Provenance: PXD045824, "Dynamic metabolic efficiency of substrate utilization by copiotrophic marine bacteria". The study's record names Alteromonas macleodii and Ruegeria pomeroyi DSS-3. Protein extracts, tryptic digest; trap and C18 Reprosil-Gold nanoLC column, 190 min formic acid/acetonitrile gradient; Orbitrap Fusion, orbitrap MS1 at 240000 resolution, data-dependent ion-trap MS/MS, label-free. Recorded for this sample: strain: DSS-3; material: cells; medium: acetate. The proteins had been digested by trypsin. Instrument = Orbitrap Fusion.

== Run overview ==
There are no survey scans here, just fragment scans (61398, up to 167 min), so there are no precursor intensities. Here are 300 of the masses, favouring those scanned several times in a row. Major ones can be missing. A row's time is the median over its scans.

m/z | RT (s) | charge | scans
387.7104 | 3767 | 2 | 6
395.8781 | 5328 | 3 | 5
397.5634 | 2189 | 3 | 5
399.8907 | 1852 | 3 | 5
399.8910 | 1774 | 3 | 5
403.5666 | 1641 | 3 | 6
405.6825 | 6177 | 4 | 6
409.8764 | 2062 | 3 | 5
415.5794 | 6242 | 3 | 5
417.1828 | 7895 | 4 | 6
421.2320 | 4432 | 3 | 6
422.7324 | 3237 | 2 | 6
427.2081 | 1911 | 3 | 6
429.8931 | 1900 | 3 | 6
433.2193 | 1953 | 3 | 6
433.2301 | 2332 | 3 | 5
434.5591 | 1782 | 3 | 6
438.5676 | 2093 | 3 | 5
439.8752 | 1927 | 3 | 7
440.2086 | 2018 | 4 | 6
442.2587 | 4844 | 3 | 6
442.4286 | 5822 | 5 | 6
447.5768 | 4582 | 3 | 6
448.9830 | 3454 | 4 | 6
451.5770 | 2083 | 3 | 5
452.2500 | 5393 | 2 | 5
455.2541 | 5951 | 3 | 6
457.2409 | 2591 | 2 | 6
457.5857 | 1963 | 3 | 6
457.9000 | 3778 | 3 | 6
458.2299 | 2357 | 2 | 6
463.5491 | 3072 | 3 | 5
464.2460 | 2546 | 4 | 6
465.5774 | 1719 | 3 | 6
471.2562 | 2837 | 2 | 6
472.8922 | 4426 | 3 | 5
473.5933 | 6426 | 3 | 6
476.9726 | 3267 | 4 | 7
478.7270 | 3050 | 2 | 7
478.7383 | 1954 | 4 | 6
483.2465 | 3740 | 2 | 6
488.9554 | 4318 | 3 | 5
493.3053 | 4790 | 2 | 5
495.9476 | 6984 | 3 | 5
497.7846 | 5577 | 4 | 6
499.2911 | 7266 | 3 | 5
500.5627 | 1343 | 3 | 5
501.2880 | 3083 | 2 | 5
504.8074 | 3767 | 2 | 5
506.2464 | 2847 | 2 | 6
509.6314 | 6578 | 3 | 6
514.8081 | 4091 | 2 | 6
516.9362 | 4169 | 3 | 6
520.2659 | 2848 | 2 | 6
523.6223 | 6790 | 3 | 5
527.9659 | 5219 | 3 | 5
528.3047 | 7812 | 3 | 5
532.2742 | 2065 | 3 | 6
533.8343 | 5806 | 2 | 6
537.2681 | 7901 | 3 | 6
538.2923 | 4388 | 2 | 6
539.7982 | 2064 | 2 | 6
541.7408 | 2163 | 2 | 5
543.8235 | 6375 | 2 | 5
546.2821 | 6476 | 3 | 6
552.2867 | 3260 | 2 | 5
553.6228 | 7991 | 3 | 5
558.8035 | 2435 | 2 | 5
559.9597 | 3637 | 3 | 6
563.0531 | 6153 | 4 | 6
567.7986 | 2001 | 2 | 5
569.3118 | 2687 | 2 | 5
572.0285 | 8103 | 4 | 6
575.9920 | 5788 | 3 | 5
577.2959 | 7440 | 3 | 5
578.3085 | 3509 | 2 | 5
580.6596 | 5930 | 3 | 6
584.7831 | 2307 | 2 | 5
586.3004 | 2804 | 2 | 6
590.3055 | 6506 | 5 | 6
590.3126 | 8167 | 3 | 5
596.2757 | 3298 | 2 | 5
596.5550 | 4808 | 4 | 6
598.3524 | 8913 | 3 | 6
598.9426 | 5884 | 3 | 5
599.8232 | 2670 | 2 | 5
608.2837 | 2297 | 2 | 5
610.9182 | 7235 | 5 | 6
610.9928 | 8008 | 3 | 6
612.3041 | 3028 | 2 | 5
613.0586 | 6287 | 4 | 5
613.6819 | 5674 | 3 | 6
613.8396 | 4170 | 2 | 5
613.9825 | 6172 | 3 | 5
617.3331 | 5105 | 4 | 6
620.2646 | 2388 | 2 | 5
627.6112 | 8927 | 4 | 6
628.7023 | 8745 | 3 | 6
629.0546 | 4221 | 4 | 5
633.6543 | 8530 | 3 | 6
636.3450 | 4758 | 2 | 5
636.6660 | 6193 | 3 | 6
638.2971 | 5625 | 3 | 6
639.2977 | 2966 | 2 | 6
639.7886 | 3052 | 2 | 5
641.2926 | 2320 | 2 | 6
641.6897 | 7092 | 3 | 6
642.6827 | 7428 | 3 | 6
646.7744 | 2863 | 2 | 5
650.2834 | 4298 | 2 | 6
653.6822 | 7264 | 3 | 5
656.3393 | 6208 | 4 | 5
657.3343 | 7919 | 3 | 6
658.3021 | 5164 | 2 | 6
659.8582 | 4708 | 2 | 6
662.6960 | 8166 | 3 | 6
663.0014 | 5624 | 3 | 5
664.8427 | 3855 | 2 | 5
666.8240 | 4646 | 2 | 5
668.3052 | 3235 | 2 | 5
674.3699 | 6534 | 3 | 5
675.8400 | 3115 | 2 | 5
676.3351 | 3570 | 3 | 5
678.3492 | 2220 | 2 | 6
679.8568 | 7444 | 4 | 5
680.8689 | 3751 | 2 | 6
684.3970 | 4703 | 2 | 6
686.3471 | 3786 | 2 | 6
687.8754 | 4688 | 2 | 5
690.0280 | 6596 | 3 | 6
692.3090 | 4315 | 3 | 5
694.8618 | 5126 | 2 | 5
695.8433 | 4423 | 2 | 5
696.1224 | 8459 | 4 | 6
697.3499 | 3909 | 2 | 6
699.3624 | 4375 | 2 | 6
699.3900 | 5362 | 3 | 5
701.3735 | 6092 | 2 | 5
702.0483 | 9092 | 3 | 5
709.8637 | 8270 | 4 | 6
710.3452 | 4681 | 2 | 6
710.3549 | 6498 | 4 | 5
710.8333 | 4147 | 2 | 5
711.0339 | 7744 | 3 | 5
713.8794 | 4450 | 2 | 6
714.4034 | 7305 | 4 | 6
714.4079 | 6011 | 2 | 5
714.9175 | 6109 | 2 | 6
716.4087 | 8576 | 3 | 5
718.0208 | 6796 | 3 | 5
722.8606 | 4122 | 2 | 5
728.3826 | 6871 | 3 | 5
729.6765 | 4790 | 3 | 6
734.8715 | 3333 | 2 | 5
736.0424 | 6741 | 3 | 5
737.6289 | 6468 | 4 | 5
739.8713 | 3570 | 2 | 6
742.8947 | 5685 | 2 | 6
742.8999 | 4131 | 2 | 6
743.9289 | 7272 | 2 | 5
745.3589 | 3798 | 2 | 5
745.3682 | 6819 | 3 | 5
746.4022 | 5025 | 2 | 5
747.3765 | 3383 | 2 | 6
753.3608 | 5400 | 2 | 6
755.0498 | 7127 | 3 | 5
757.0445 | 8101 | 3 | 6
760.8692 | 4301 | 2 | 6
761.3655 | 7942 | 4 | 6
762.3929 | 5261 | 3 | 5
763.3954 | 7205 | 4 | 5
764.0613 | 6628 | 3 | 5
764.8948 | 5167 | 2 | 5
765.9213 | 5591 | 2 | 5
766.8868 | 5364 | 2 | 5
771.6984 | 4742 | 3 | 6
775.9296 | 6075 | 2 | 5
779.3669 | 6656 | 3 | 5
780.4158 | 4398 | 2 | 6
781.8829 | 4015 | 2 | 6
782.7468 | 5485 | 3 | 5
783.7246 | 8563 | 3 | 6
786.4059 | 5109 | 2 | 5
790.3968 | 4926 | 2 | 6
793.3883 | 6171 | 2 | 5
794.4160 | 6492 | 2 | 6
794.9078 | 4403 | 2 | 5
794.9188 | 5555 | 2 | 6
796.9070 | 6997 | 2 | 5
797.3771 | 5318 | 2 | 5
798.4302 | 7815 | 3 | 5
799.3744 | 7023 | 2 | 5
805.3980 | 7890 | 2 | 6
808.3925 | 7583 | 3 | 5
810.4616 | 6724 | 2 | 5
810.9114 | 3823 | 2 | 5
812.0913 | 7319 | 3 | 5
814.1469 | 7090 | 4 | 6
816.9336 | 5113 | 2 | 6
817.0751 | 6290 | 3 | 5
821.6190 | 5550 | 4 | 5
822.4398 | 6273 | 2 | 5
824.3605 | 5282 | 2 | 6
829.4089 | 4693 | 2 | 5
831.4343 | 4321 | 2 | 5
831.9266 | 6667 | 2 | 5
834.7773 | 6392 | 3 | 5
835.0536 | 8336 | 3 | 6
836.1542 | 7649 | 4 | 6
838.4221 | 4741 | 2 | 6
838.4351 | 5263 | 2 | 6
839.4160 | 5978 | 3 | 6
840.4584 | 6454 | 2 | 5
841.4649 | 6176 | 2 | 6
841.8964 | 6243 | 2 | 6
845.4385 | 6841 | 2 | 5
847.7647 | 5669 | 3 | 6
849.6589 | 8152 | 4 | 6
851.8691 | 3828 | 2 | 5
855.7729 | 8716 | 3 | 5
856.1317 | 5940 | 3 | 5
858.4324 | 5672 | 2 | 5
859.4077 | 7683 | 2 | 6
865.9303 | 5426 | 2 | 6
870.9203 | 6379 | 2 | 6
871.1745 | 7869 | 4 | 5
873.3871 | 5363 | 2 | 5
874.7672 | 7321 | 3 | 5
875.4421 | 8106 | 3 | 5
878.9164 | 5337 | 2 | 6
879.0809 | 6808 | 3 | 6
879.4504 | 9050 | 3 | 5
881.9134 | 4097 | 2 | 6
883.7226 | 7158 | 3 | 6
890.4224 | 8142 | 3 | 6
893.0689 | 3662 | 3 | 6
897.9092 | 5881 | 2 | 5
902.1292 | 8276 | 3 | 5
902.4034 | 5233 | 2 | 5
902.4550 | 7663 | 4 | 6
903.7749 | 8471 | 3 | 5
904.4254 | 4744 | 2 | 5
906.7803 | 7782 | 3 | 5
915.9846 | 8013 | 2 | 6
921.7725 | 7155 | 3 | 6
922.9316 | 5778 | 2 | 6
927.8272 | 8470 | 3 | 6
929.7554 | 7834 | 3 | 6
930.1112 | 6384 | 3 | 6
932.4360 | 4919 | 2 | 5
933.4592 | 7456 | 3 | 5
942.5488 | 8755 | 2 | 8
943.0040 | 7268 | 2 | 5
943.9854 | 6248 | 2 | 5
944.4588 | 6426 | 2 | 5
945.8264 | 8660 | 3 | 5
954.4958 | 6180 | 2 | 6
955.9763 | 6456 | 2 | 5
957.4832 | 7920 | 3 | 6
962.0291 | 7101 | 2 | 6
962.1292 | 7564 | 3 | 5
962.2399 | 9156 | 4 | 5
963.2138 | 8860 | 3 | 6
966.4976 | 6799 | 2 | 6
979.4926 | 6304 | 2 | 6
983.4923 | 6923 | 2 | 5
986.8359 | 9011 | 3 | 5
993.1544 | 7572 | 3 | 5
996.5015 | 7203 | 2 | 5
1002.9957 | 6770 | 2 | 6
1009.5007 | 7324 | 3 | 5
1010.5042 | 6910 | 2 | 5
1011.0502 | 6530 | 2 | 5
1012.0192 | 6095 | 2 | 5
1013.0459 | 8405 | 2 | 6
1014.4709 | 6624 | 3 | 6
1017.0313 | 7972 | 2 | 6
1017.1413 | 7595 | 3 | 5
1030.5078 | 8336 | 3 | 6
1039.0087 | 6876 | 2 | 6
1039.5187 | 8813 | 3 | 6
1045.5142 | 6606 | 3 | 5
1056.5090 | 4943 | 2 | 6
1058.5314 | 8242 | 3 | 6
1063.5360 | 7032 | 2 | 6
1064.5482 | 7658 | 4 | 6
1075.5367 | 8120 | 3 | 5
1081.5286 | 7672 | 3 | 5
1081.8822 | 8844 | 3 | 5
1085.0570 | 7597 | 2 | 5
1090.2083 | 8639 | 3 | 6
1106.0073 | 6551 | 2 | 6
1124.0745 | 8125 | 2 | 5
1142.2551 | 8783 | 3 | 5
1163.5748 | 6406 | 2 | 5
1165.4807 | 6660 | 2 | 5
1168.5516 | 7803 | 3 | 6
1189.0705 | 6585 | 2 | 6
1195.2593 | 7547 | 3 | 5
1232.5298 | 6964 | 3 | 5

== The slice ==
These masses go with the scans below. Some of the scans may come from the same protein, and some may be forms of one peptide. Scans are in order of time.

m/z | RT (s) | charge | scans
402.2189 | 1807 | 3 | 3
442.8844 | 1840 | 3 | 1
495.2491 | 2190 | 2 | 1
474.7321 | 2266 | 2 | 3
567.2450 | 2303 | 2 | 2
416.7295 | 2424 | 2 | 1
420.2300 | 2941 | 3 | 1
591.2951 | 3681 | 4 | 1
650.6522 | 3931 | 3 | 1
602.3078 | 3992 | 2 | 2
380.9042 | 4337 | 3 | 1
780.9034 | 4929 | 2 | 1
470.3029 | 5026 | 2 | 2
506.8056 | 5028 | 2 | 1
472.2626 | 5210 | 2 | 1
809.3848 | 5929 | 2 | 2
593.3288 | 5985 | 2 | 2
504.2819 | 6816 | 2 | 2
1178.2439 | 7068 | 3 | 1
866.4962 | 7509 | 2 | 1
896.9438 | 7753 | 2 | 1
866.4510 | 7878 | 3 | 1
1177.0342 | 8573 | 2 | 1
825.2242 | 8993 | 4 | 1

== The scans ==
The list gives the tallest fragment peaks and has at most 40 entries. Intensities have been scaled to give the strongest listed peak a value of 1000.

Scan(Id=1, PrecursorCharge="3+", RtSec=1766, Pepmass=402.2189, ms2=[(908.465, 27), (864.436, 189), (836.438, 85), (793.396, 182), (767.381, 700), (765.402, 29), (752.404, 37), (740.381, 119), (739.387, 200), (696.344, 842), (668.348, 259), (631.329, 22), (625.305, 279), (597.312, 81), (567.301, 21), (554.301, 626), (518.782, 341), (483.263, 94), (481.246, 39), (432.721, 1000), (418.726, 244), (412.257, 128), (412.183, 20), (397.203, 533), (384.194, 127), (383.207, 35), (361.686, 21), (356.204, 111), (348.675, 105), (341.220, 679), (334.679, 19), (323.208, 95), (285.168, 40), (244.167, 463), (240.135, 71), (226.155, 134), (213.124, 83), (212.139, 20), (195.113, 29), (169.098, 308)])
Candidate peptides:
1. PAAGRPGGEAPPK, 0.99
Assignments: 169.098 is b2, 195.113 is int(PP), 212.139 is a3, 226.155 is y2-H2O, 240.135 is b3, 244.167 is y2, 285.168 is int(AGR), 323.208 is y3-H2O, 341.220 is y3, 356.204 is int(AAGR), 397.203 is b9++, 412.183 is int(PGGEA), 412.257 is y4, 432.721 is b10++, 481.246 is b11++, 483.263 is y10++, 518.782 is y11++, 554.301 is y12++, 765.402 is a9, 793.396 is b9, 836.438 is a10, 864.436 is b10

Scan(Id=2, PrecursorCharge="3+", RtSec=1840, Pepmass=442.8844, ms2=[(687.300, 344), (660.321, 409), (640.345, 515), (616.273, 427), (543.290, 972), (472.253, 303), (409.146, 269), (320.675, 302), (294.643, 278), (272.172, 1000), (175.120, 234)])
Candidate peptides:
1. ADRDSAAPAAEPR, 0.99
Assignments: 175.120 is y1, 272.172 is y2, 320.675 is y6++, 472.253 is y4, 543.290 is y5, 616.273 is b6, 640.345 is y6, 687.300 is b7

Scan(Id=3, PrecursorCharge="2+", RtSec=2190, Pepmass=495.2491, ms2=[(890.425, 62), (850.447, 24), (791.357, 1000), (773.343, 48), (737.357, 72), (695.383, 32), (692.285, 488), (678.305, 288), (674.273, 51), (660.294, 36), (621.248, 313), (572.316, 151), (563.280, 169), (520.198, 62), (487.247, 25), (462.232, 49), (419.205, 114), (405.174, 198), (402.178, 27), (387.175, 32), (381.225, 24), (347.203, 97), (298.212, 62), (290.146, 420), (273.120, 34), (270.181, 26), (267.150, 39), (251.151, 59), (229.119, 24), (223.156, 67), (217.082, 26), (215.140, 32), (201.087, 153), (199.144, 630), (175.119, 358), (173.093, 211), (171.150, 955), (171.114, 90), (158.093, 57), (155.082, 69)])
Candidate peptides:
1. VVVATDDDR, 0.99
Assignments: 155.082 is int(AT-H2O), 158.093 is y1-NH3, 171.114 is int(VA), 171.150 is a2, 173.093 is int(AT), 175.119 is y1, 199.144 is b2, 217.082 is int(TD), 270.181 is int(VVA), 273.120 is y2-NH3, 290.146 is y2, 298.212 is b3, 387.175 is y7-H2O++, 405.174 is y3, 520.198 is y4, 621.248 is y5, 674.273 is y6-H2O, 692.285 is y6, 773.343 is y7-H2O, 791.357 is y7, 890.425 is y8
Apparently also in the isolation window: AEIDTDTAR (2+), giving 201.087 is b2, 347.203 is y3, 462.232 is y4, 563.280 is y5, 678.305 is y6

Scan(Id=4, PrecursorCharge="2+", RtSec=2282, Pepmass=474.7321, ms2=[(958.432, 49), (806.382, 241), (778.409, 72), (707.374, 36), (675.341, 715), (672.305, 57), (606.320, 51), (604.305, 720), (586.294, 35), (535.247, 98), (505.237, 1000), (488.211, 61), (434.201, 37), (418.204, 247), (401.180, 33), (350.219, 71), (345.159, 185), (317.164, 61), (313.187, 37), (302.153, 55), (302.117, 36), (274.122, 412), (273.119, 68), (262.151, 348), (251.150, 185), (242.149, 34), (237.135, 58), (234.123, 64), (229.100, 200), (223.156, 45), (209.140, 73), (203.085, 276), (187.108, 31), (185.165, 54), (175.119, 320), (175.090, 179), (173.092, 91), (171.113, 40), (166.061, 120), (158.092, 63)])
Candidate peptides:
1. AAMAVSGADR, 0.99
Assignments: 158.092 is y1-NH3, 171.113 is int(AV), 175.090 is int(AM-CO), 175.119 is y1, 187.108 is int(VS), 203.085 is int(AM), 273.119 is y2-NH3, 274.122 is b3, 302.153 is int(MAV), 317.164 is a4, 345.159 is b4, 401.180 is y4-NH3, 418.204 is y4, 488.211 is y5-NH3, 505.237 is y5, 586.294 is y6-H2O, 604.305 is y6, 675.341 is y7, 806.382 is y8

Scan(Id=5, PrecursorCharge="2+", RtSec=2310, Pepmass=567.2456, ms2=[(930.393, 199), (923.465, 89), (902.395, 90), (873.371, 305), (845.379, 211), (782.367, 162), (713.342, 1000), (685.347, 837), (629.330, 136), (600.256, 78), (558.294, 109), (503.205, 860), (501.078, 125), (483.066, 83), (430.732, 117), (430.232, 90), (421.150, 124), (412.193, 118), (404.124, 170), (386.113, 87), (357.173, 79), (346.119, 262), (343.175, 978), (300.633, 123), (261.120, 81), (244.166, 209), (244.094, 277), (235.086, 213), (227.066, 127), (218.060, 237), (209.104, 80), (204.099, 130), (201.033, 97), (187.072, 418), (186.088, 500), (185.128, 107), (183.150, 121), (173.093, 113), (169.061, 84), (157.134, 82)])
Candidate peptides:
1. RADC(cam)PIC(cam)GQG, 0.99
Assignments: 186.088 is y2-H2O, 187.072 is y2-NH3, 204.099 is y2, 218.060 is int(C(cam)G), 244.094 is y3-NH3, 261.120 is y3, 300.633 is b5++, 343.175 is b3, 346.119 is int(C(cam)GQ), 357.173 is b6++, 404.124 is y4-NH3, 421.150 is y4, 503.205 is b4, 600.256 is b5, 685.347 is a6, 713.342 is b6, 845.379 is a7, 873.371 is b7, 902.395 is a8, 930.393 is b8

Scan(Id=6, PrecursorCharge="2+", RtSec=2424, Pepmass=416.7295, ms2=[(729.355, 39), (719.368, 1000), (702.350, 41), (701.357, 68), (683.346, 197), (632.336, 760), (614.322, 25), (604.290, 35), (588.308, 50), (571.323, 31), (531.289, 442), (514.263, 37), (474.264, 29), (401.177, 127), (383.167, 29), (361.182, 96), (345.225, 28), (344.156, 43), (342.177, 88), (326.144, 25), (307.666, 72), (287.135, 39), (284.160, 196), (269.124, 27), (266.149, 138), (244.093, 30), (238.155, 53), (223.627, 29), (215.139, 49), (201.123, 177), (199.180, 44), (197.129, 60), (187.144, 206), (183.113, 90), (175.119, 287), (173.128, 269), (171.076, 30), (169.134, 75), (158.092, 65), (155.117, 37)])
Candidate peptides:
1. ISTLGGER, 0.99
Assignments: 158.092 is y1-NH3, 173.128 is a2, 175.119 is y1, 183.113 is b2-H2O, 187.144 is int(TL-CO), 197.129 is int(TL-H2O), 201.123 is b2, 215.139 is int(TL), 244.093 is int(GGE), 266.149 is y5++, 284.160 is b3-H2O, 287.135 is y2-NH3, 307.666 is y6-H2O++, 344.156 is y3-NH3, 361.182 is y3, 401.177 is y4-NH3, 514.263 is y5-NH3, 531.289 is y5, 614.322 is y6-H2O, 632.336 is y6, 701.357 is y7-H2O, 719.368 is y7

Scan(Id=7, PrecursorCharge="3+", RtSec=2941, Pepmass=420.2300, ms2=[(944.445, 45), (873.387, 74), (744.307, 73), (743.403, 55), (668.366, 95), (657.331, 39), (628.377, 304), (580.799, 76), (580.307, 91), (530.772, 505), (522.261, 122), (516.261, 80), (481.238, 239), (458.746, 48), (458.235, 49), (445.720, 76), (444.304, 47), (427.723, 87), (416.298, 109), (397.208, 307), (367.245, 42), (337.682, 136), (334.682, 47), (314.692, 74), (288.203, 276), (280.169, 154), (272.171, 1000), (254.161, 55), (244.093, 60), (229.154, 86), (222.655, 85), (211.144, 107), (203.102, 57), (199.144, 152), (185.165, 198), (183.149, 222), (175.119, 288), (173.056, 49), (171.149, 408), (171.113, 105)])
Candidate peptides:
1. VVVATDDDRIR, 0.99
Assignments: 171.113 is int(VA), 171.149 is a2, 175.119 is y1, 199.144 is b2, 222.655 is y3++, 280.169 is y4++, 288.203 is y2, 337.682 is y5++, 444.304 is y3, 445.720 is y7++, 481.238 is y8++, 522.261 is y9-NH3++, 530.772 is y9++, 580.307 is y10++, 657.331 is y5-NH3, 944.445 is y8-NH3

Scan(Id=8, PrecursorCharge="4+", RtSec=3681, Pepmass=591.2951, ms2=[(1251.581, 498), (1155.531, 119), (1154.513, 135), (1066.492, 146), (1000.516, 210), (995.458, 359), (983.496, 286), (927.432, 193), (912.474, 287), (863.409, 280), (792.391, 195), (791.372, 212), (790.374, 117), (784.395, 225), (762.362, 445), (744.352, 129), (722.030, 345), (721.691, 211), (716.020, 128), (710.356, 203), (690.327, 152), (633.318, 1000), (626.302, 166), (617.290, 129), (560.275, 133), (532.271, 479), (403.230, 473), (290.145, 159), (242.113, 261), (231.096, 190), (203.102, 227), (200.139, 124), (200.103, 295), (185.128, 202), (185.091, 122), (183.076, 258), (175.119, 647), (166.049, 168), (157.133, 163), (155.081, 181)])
Candidate peptides:
1. AQGRPAETTAKPGSFTETELDR, 0.99
Assignments: 155.081 is int(PG), 175.119 is y1, 183.076 is b2-NH3, 185.091 is int(TT-H2O), 200.103 is b2, 200.139 is int(AK), 203.102 is int(TT), 231.096 is int(ET), 242.113 is int(PGS), 290.145 is y2, 403.230 is y3, 532.271 is y4, 617.290 is y11-H2O++, 633.318 is y5, 710.356 is b7, 721.691 is y20+++, 722.030 is y20+++ M+1, 744.352 is y6-H2O, 762.362 is y6, 792.391 is b16-NH3++, 863.409 is y7, 983.496 is b10, 1251.581 is y11

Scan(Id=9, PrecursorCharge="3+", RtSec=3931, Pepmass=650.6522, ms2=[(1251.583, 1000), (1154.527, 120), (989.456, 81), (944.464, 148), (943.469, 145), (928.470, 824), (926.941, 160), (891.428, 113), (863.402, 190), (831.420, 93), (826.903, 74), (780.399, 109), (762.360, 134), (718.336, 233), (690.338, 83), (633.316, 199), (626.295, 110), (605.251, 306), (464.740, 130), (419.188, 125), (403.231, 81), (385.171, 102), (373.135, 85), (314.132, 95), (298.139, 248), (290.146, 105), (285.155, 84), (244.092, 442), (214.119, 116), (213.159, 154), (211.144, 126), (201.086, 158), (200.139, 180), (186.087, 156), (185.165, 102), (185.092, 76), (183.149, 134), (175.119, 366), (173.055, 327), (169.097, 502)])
Against scan 8, the neutral mass is about 412.22 Da lighter. Shared peaks include that scan's y1, y2, y3, y5, y6, y7 and y11. Moved by the same mass: that scan's b7 to 298.139 (b3 here).
Candidate peptides:
1. PAETTAKPGSFTETELDR, 0.99
Assignments: 169.097 is b2, 175.119 is y1, 200.139 is int(AK), 201.086 is int(AE), 290.146 is y2, 298.139 is b3, 403.231 is y3, 626.295 is y11++, 633.316 is y5, 690.338 is y12++, 762.360 is y6, 826.903 is y15++, 863.402 is y7, 891.428 is y16++, 926.941 is y17++, 1154.527 is y10, 1251.583 is y11

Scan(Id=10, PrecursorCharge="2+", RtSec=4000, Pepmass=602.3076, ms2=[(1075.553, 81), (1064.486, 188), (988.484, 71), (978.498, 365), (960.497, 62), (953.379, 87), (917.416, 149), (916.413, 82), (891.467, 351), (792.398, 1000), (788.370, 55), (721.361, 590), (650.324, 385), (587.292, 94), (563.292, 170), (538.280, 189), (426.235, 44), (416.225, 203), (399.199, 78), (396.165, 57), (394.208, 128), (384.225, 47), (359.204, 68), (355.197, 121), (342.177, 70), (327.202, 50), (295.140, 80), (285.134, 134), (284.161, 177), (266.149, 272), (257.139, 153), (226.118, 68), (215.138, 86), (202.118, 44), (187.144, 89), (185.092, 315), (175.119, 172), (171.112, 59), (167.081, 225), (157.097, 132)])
Candidate peptides:
1. GAPSVAASFGPSR, 0.99
Assignments: 157.097 is int(PS-CO), 167.081 is int(PS-H2O), 171.112 is int(VA), 175.119 is y1, 185.092 is int(PS), 226.118 is b3, 266.149 is int(PSV-H2O), 284.161 is int(PSV), 295.140 is b4-H2O, 342.177 is y3-NH3, 355.197 is int(APSV), 359.204 is y3, 394.208 is b5-H2O, 399.199 is y4-NH3, 416.225 is y4, 426.235 is int(PSVAA), 538.280 is y11++, 563.292 is y5, 650.324 is y6, 721.361 is y7, 792.398 is y8, 891.467 is y9, 960.497 is y10-H2O, 978.498 is y10, 1075.553 is y11

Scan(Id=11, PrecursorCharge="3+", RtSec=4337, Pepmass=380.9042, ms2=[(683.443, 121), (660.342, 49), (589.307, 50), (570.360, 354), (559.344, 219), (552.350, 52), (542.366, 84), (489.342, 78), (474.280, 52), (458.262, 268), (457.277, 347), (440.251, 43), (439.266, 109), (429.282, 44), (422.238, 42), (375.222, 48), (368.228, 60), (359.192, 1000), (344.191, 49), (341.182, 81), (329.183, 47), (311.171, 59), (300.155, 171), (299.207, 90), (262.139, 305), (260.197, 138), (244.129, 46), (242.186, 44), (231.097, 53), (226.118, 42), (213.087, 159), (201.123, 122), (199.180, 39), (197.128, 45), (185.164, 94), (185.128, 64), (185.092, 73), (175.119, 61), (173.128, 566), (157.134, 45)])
Candidate peptides:
1. KGISALIVPDK, 0.99
Assignments: 157.134 is int(AL-CO), 173.128 is int(IS-CO), 185.092 is int(PD-CO), 185.128 is int(AL), 197.128 is int(VP), 201.123 is int(IS), 213.087 is int(PD), 244.129 is y2-H2O, 262.139 is y2, 299.207 is b3, 329.183 is int(GISA), 341.182 is y3-H2O, 359.192 is y3, 368.228 is b4-H2O, 429.282 is a5, 439.266 is b5-H2O, 440.251 is b5-NH3, 457.277 is b5, 458.262 is y4, 542.366 is a6, 552.350 is b6-H2O, 570.360 is b6, 683.443 is b7

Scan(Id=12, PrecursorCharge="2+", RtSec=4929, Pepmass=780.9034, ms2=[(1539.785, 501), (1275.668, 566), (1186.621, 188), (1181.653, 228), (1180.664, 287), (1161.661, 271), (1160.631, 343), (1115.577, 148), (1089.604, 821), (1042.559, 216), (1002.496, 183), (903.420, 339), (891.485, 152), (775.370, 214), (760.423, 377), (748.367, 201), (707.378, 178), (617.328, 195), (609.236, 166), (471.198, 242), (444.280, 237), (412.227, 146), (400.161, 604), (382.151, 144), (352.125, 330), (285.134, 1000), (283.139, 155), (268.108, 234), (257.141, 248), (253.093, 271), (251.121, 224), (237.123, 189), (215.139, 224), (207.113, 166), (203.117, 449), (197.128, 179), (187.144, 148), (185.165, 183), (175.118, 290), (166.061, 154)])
Candidate peptides:
1. FHDAPTAIVFANTR selected as M+1, 0.90
Assignments: 175.118 is y1, 257.141 is a2, 285.134 is b2, 382.151 is b3-H2O, 400.161 is b3, 471.198 is b4, 707.378 is y6, 1089.604 is y10, 1160.631 is y11, 1275.668 is y12

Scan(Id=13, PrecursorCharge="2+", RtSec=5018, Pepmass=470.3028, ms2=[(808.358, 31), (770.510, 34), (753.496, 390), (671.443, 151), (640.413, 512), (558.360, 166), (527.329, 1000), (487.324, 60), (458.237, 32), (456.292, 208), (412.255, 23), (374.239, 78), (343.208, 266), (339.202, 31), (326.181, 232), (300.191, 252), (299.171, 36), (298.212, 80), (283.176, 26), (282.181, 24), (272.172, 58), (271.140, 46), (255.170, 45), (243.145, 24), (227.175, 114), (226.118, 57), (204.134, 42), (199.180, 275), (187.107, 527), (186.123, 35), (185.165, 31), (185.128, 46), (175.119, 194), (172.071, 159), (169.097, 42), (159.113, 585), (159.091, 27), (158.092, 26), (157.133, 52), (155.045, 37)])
Candidate peptides:
1. SVLIAIPAR, 0.99
Assignments: 157.133 is int(IA-CO), 158.092 is y1-NH3, 159.113 is a2, 169.097 is b2-H2O, 175.119 is y1, 185.128 is int(IA), 187.107 is b2, 199.180 is int(LI-CO), 227.175 is int(LI), 282.181 is b3-H2O, 298.212 is int(LIA), 300.191 is b3, 326.181 is y3-NH3, 343.208 is y3, 456.292 is y4, 527.329 is y5, 640.413 is y6, 753.496 is y7
Apparently also in the isolation window: GNVLAIGGLK (2+), giving 172.071 is b2, 271.140 is b3, 374.239 is y4, 487.324 is y5, 558.360 is y6, 671.443 is y7, 770.510 is y8

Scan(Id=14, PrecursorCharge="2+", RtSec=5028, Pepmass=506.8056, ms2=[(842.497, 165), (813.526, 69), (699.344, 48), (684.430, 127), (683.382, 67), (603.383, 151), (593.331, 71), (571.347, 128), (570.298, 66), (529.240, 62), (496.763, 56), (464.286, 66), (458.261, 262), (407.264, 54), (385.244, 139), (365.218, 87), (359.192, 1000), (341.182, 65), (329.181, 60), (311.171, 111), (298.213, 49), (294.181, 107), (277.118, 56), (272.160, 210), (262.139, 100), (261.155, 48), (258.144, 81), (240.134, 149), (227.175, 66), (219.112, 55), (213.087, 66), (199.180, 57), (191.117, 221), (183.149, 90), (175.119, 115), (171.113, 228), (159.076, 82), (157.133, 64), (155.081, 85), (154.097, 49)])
Compared with scan 11, the neutral mass is about 128.09 Da lighter. Shared peaks include that scan's y2, y3 and y4. Moved by the same mass: scan 11's b3 to 171.113 (b2 here), b5 to 329.181 (b4 here).
Candidate peptides:
1. GISALIVPDK, 0.99
Assignments: 159.076 is int(SA), 171.113 is b2, 199.180 is int(LI-CO), 213.087 is int(PD), 227.175 is int(LI), 240.134 is b3-H2O, 258.144 is b3, 262.139 is y2, 272.160 is int(ISA), 298.213 is int(ALI), 311.171 is b4-H2O, 329.181 is b4, 341.182 is y3-H2O, 359.192 is y3, 385.244 is int(ISAL), 458.261 is y4, 571.347 is y5, 684.430 is y6, 842.497 is y8

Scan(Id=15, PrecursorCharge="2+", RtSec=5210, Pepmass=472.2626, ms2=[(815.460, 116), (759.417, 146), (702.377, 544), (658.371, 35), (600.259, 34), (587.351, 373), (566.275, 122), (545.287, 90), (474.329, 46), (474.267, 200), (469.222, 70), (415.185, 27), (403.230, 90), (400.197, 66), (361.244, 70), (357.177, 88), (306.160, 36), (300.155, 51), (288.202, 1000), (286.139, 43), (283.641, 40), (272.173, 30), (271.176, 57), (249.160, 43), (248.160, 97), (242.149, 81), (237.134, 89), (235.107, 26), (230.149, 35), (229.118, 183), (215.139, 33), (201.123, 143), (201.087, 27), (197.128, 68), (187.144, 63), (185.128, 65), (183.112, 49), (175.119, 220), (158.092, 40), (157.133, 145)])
Candidate peptides:
1. GALDLADIR, 0.99
Assignments: 157.133 is int(AL-CO), 158.092 is y1-NH3, 175.119 is y1, 185.128 is int(AL), 201.123 is int(LD-CO), 229.118 is int(LD), 242.149 is b3, 271.176 is y2-NH3, 288.202 is y2, 300.155 is int(ALD), 357.177 is b4, 403.230 is y3, 415.185 is int(DLAD), 474.267 is y4, 587.351 is y5, 702.377 is y6, 815.460 is y7

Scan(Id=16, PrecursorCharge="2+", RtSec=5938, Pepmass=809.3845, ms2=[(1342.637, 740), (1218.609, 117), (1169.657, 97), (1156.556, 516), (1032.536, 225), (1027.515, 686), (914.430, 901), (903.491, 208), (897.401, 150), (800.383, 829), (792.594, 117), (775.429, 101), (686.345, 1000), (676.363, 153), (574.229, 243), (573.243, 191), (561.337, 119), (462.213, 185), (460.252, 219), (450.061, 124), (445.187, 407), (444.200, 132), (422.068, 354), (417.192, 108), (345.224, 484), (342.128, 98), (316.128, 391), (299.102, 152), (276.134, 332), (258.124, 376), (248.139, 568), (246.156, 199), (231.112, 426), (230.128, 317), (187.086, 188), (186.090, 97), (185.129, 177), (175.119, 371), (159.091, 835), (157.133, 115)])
Candidate peptides:
1. QFWELNNPEDVAR, 0.99
Assignments: 159.091 is imm(W), 175.119 is y1, 246.156 is y2, 248.139 is a2, 258.124 is b2-H2O, 276.134 is b2, 316.128 is int(WE), 342.128 is int(PED), 345.224 is y3, 444.200 is b3-H2O, 445.187 is b3-NH3, 460.252 is y4, 462.213 is b3, 573.243 is b4-H2O, 574.229 is b4-NH3, 686.345 is y6, 800.383 is y7, 897.401 is y8-NH3, 914.430 is y8, 1027.515 is y9, 1156.556 is y10, 1342.637 is y11

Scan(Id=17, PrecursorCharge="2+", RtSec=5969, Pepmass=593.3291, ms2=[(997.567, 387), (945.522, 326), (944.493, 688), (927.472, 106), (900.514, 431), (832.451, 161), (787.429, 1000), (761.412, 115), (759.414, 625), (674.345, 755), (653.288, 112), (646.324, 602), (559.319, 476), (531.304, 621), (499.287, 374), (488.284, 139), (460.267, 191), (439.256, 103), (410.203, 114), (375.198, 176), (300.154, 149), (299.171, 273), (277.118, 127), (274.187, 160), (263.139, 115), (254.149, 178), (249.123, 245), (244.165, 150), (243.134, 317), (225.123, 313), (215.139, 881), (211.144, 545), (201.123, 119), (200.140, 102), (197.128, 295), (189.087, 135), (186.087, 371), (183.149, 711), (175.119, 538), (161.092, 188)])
Candidate peptides:
1. TSPLLDALAER, 0.99
Assignments: 161.092 is a2, 175.119 is y1, 189.087 is b2, 375.198 is y3, 439.256 is int(PLLD), 488.284 is y4, 499.287 is y9++, 559.319 is y5, 674.345 is y6, 787.429 is y7, 900.514 is y8, 997.567 is y9
Apparently also in the isolation window: ELGQLDAWVR (2+), giving 243.134 is b2, 274.187 is y2, 300.154 is b3, 460.267 is y3, 531.304 is y4, 759.414 is y6, 944.493 is y8

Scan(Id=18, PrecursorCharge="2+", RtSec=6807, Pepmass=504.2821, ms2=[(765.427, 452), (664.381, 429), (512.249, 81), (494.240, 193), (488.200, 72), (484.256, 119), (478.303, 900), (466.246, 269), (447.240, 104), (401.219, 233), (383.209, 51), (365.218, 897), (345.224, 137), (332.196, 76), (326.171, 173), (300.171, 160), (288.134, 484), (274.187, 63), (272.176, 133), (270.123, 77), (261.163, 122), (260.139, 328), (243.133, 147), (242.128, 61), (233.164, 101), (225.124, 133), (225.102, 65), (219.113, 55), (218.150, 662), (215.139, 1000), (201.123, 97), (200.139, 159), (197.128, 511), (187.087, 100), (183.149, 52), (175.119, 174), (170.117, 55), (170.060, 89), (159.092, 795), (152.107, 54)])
Candidate peptides:
1. ELTWLFAK, 0.99
Assignments: 159.092 is imm(W), 200.139 is y2-H2O, 201.123 is y2-NH3, 215.139 is a2, 218.150 is y2, 219.113 is int(FA), 225.124 is b2-H2O, 243.133 is b2, 260.139 is int(TW-CO), 270.123 is int(TW-H2O), 272.176 is int(WL-CO), 288.134 is int(TW), 300.171 is int(WL), 326.171 is b3-H2O, 332.196 is int(LFA), 365.218 is y3, 383.209 is int(LTW-H2O), 401.219 is int(LTW), 447.240 is int(WLF), 478.303 is y4, 512.249 is b4-H2O, 664.381 is y5, 765.427 is y6

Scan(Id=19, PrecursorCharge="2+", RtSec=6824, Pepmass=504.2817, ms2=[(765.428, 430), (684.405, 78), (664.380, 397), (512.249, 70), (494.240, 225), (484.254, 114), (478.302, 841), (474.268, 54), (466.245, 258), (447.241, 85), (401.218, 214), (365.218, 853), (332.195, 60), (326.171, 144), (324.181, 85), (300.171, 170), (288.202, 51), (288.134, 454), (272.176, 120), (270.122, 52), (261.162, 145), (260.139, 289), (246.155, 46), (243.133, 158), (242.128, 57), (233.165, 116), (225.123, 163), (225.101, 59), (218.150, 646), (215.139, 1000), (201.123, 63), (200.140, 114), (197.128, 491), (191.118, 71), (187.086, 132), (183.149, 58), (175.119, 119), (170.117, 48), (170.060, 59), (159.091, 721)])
Same precursor as scan 18 and at about the same time. The peaks in common include scan 18's b2, y2, y3, y4, y5 and y6.
Candidate peptides:
1. ELTWLFAK, 0.99
Assignments: 159.091 is imm(W), 200.140 is y2-H2O, 201.123 is y2-NH3, 215.139 is a2, 218.150 is y2, 225.123 is b2-H2O, 243.133 is b2, 260.139 is int(TW-CO), 270.122 is int(TW-H2O), 272.176 is int(WL-CO), 288.134 is int(TW), 300.171 is int(WL), 324.181 is y5-NH3++, 326.171 is b3-H2O, 332.195 is int(LFA), 365.218 is y3, 401.218 is int(LTW), 447.241 is int(WLF), 478.302 is y4, 512.249 is b4-H2O, 664.380 is y5, 765.428 is y6

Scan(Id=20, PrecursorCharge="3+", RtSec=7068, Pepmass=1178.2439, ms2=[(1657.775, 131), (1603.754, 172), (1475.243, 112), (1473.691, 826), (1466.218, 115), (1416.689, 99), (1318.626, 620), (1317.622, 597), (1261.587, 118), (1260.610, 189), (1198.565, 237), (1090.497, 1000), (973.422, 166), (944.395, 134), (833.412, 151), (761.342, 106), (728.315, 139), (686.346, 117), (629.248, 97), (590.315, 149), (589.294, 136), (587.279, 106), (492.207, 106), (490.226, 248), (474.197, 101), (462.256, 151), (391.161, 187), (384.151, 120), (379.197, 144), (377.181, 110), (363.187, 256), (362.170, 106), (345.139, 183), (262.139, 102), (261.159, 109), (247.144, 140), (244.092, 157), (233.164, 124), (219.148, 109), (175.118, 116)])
Candidate peptides: unidentified

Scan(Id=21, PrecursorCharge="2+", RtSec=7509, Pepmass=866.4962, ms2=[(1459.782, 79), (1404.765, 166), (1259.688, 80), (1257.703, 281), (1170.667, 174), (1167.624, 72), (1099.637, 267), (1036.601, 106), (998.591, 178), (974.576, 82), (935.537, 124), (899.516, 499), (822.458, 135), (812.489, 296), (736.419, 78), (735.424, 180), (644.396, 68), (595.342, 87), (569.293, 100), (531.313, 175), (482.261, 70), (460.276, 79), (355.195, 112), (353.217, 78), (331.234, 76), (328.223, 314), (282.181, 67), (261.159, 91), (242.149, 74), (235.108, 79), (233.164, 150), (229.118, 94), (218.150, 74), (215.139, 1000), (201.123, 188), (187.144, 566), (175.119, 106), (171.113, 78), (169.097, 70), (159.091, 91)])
Candidate peptides:
1. TLLFSATVSPAIAELAK, 0.99
Assignments: 169.097 is int(PA), 187.144 is a2, 201.123 is y2-NH3, 215.139 is b2, 218.150 is y2, 233.164 is int(LF-CO), 235.108 is int(FS), 261.159 is int(LF), 282.181 is int(PAI), 328.223 is b3, 331.234 is y3, 353.217 is int(PAIA), 355.195 is int(VSPA), 460.276 is y4, 482.261 is int(PAIAE), 531.313 is y5, 595.342 is int(PAIAEL), 644.396 is y6, 812.489 is y8, 899.516 is y9, 998.591 is y10, 1099.637 is y11, 1170.667 is y12, 1257.703 is y13, 1404.765 is y14
Apparently also in the isolation window: AVALGAQHILLGDAEIVAAGGQENMTLSPHAAALR (4+), giving 171.113 is b2, 175.119 is y1, 242.149 is b3, 735.424 is y7, 822.458 is y8, 935.537 is y9, 974.576 is b10, 1167.624 is y11, 1459.782 is b15

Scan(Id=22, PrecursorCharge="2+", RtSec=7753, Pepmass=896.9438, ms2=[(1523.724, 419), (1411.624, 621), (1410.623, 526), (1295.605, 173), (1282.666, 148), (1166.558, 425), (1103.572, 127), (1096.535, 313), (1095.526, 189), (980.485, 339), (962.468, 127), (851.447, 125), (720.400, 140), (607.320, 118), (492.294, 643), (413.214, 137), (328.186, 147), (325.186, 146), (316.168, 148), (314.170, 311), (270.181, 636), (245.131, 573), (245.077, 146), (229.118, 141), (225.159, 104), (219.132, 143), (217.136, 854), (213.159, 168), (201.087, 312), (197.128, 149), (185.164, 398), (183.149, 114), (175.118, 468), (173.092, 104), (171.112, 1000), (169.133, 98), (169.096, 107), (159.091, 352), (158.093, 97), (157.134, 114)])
Candidate peptides:
1. AVVLDEADEMLDLGFR, 0.99
Assignments: 158.093 is y1-NH3, 171.112 is b2, 173.092 is int(EA-CO), 175.118 is y1, 185.164 is int(VL-CO), 201.087 is int(EA), 213.159 is int(VL), 217.136 is int(ML-CO), 229.118 is int(LD), 245.077 is int(DE), 245.131 is int(ML), 270.181 is b3, 328.186 is int(VLD), 492.294 is y4, 607.320 is y5, 720.400 is y6, 851.447 is y7, 962.468 is y8-H2O, 980.485 is y8, 1095.526 is y9, 1166.558 is y10, 1295.605 is y11, 1410.623 is y12, 1411.624 is y12 M+1, 1523.724 is y13

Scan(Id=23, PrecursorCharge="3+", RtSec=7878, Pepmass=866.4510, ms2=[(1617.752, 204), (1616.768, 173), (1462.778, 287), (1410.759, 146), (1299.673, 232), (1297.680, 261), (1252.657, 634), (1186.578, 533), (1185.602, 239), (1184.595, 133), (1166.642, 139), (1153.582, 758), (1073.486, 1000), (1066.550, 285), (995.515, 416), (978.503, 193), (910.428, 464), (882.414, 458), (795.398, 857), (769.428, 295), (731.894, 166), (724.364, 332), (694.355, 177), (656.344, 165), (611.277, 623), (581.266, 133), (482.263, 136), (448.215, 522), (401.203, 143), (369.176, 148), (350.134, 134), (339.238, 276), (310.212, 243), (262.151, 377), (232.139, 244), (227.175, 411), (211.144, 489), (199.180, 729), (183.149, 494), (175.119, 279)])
Candidate peptides:
1. LITDAGAPLKGEMLIYDALYGESR selected as M+1, 0.99
Assignments: 175.119 is y1, 183.149 is int(PL-CO), 199.180 is a2, 211.144 is int(PL), 227.175 is b2, 262.151 is y2, 310.212 is b3-H2O, 339.238 is int(PLK), 350.134 is int(YDA), 401.203 is int(ITDA), 448.215 is y4, 611.277 is y5, 656.344 is int(PLKGEM), 724.364 is y6, 795.398 is y7, 910.428 is y8, 1066.550 is b20-NH3++, 1073.486 is y9, 1166.642 is b12, 1186.578 is y10, 1297.680 is b13, 1299.673 is y11, 1410.759 is b14, 1616.768 is y14

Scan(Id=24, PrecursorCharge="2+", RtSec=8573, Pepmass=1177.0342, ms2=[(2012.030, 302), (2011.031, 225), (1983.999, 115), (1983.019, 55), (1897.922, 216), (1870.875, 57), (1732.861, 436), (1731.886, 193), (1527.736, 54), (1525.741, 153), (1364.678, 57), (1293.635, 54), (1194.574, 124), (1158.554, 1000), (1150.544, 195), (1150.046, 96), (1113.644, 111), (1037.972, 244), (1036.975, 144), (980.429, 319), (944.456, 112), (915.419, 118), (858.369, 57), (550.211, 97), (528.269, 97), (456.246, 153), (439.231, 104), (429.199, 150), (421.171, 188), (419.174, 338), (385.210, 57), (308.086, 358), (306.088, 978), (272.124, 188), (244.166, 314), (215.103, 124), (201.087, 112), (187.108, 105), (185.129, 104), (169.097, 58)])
Candidate peptides: unidentified

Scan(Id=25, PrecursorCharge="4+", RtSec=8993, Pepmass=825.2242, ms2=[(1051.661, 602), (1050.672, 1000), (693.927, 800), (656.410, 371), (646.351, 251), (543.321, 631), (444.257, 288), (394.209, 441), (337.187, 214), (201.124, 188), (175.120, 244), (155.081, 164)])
Candidate peptides:
1. TVGFGLAIAPTLLGEAETLGPPAAPLALIVAPTR, 0.60
Assignments: 155.081 is int(GP), 175.120 is y1, 201.124 is b2, 337.187 is int(PPAA), 444.257 is y4, 543.321 is y5, 646.351 is b7, 656.410 is y6, 693.927 is y14++, 1050.672 is y10

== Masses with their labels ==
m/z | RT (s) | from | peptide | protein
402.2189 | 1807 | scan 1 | PAAGRPGGEAPPK | ATP-dependent RNA helicase, DEAD/DEAH box family (Q5LLT8)
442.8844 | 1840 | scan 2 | ADRDSAAPAAEPR | ATP-dependent RNA helicase, DEAD/DEAH box family (Q5LLT8)
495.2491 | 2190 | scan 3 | VVVATDDDR | kdsB
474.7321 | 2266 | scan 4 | AAMAVSGADR | kdsB
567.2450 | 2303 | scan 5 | RADC(cam)PIC(cam)GQG | Molybdopterin-synthase adenylyltransferase (Q5LWD2)
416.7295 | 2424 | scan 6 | ISTLGGER | ATP-dependent RNA helicase, DEAD/DEAH box family (Q5LLT8)
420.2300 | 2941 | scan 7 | VVVATDDDRIR | kdsB
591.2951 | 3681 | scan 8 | AQGRPAETTAKPGSFTETELDR | Molybdopterin-synthase adenylyltransferase (Q5LWD2)
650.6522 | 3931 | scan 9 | PAETTAKPGSFTETELDR | Molybdopterin-synthase adenylyltransferase (Q5LWD2)
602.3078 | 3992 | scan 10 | GAPSVAASFGPSR | ATP-dependent RNA helicase, DEAD/DEAH box family (Q5LLT8)
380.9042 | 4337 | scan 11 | KGISALIVPDK | ATP-dependent RNA helicase, DEAD/DEAH box family (Q5LLT8)
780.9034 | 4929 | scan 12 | FHDAPTAIVFANTR selected as M+1 | ATP-dependent RNA helicase, DEAD/DEAH box family (Q5LLT8)
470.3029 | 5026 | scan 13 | SVLIAIPAR | kdsB
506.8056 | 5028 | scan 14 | GISALIVPDK | ATP-dependent RNA helicase, DEAD/DEAH box family (Q5LLT8)
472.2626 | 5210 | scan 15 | GALDLADIR | ATP-dependent RNA helicase, DEAD/DEAH box family (Q5LLT8)
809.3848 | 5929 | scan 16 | QFWELNNPEDVAR | kdsB
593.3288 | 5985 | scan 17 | TSPLLDALAER | ATP-dependent RNA helicase, DEAD/DEAH box family (Q5LLT8)
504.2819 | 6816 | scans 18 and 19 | ELTWLFAK | ATP-dependent RNA helicase, DEAD/DEAH box family (Q5LLT8)
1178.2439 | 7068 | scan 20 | unknown | -
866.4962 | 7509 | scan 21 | TLLFSATVSPAIAELAK | ATP-dependent RNA helicase, DEAD/DEAH box family (Q5LLT8)
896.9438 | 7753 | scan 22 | AVVLDEADEMLDLGFR | ATP-dependent RNA helicase, DEAD/DEAH box family (Q5LLT8)
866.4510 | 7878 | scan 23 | LITDAGAPLKGEMLIYDALYGESR selected as M+1 | Molybdopterin-synthase adenylyltransferase (Q5LWD2)
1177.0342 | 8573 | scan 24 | unknown | -
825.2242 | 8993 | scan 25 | TVGFGLAIAPTLLGEAETLGPPAAPLALIVAPTR (uncertain) | ATP-dependent RNA helicase, DEAD/DEAH box family (Q5LLT8), if the peptide is right

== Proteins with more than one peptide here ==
- Scans 1, 2, 6, 10, 11, 12, 14, 15, 17, 18, 19, 21 and 22: 12 peptides of ATP-dependent RNA helicase, DEAD/DEAH box family (SPO3833, Q5LLT8). These scans cover residues 2-12, 87-94, 136-160, 176-192, 201-208, 235-248, 335-345, 435-447, 555-567 and 666-678 of its 682 residues. Scan 25 may belong here too.
- Scans 3, 4, 7, 13 and 16: 5 peptides of 3-deoxy-D-manno-octulosonate cytidylyltransferase (kdsB, Q5LWI2). These scans cover residues 2-10, 41-61 and 243-255 of its 266 residues.
- Scans 5, 8, 9 and 23: 4 peptides of Molybdopterin-synthase adenylyltransferase (SPO0410, Q5LWD2). These scans cover residues 84-105, 307-330 and 337-346 of its 346 residues.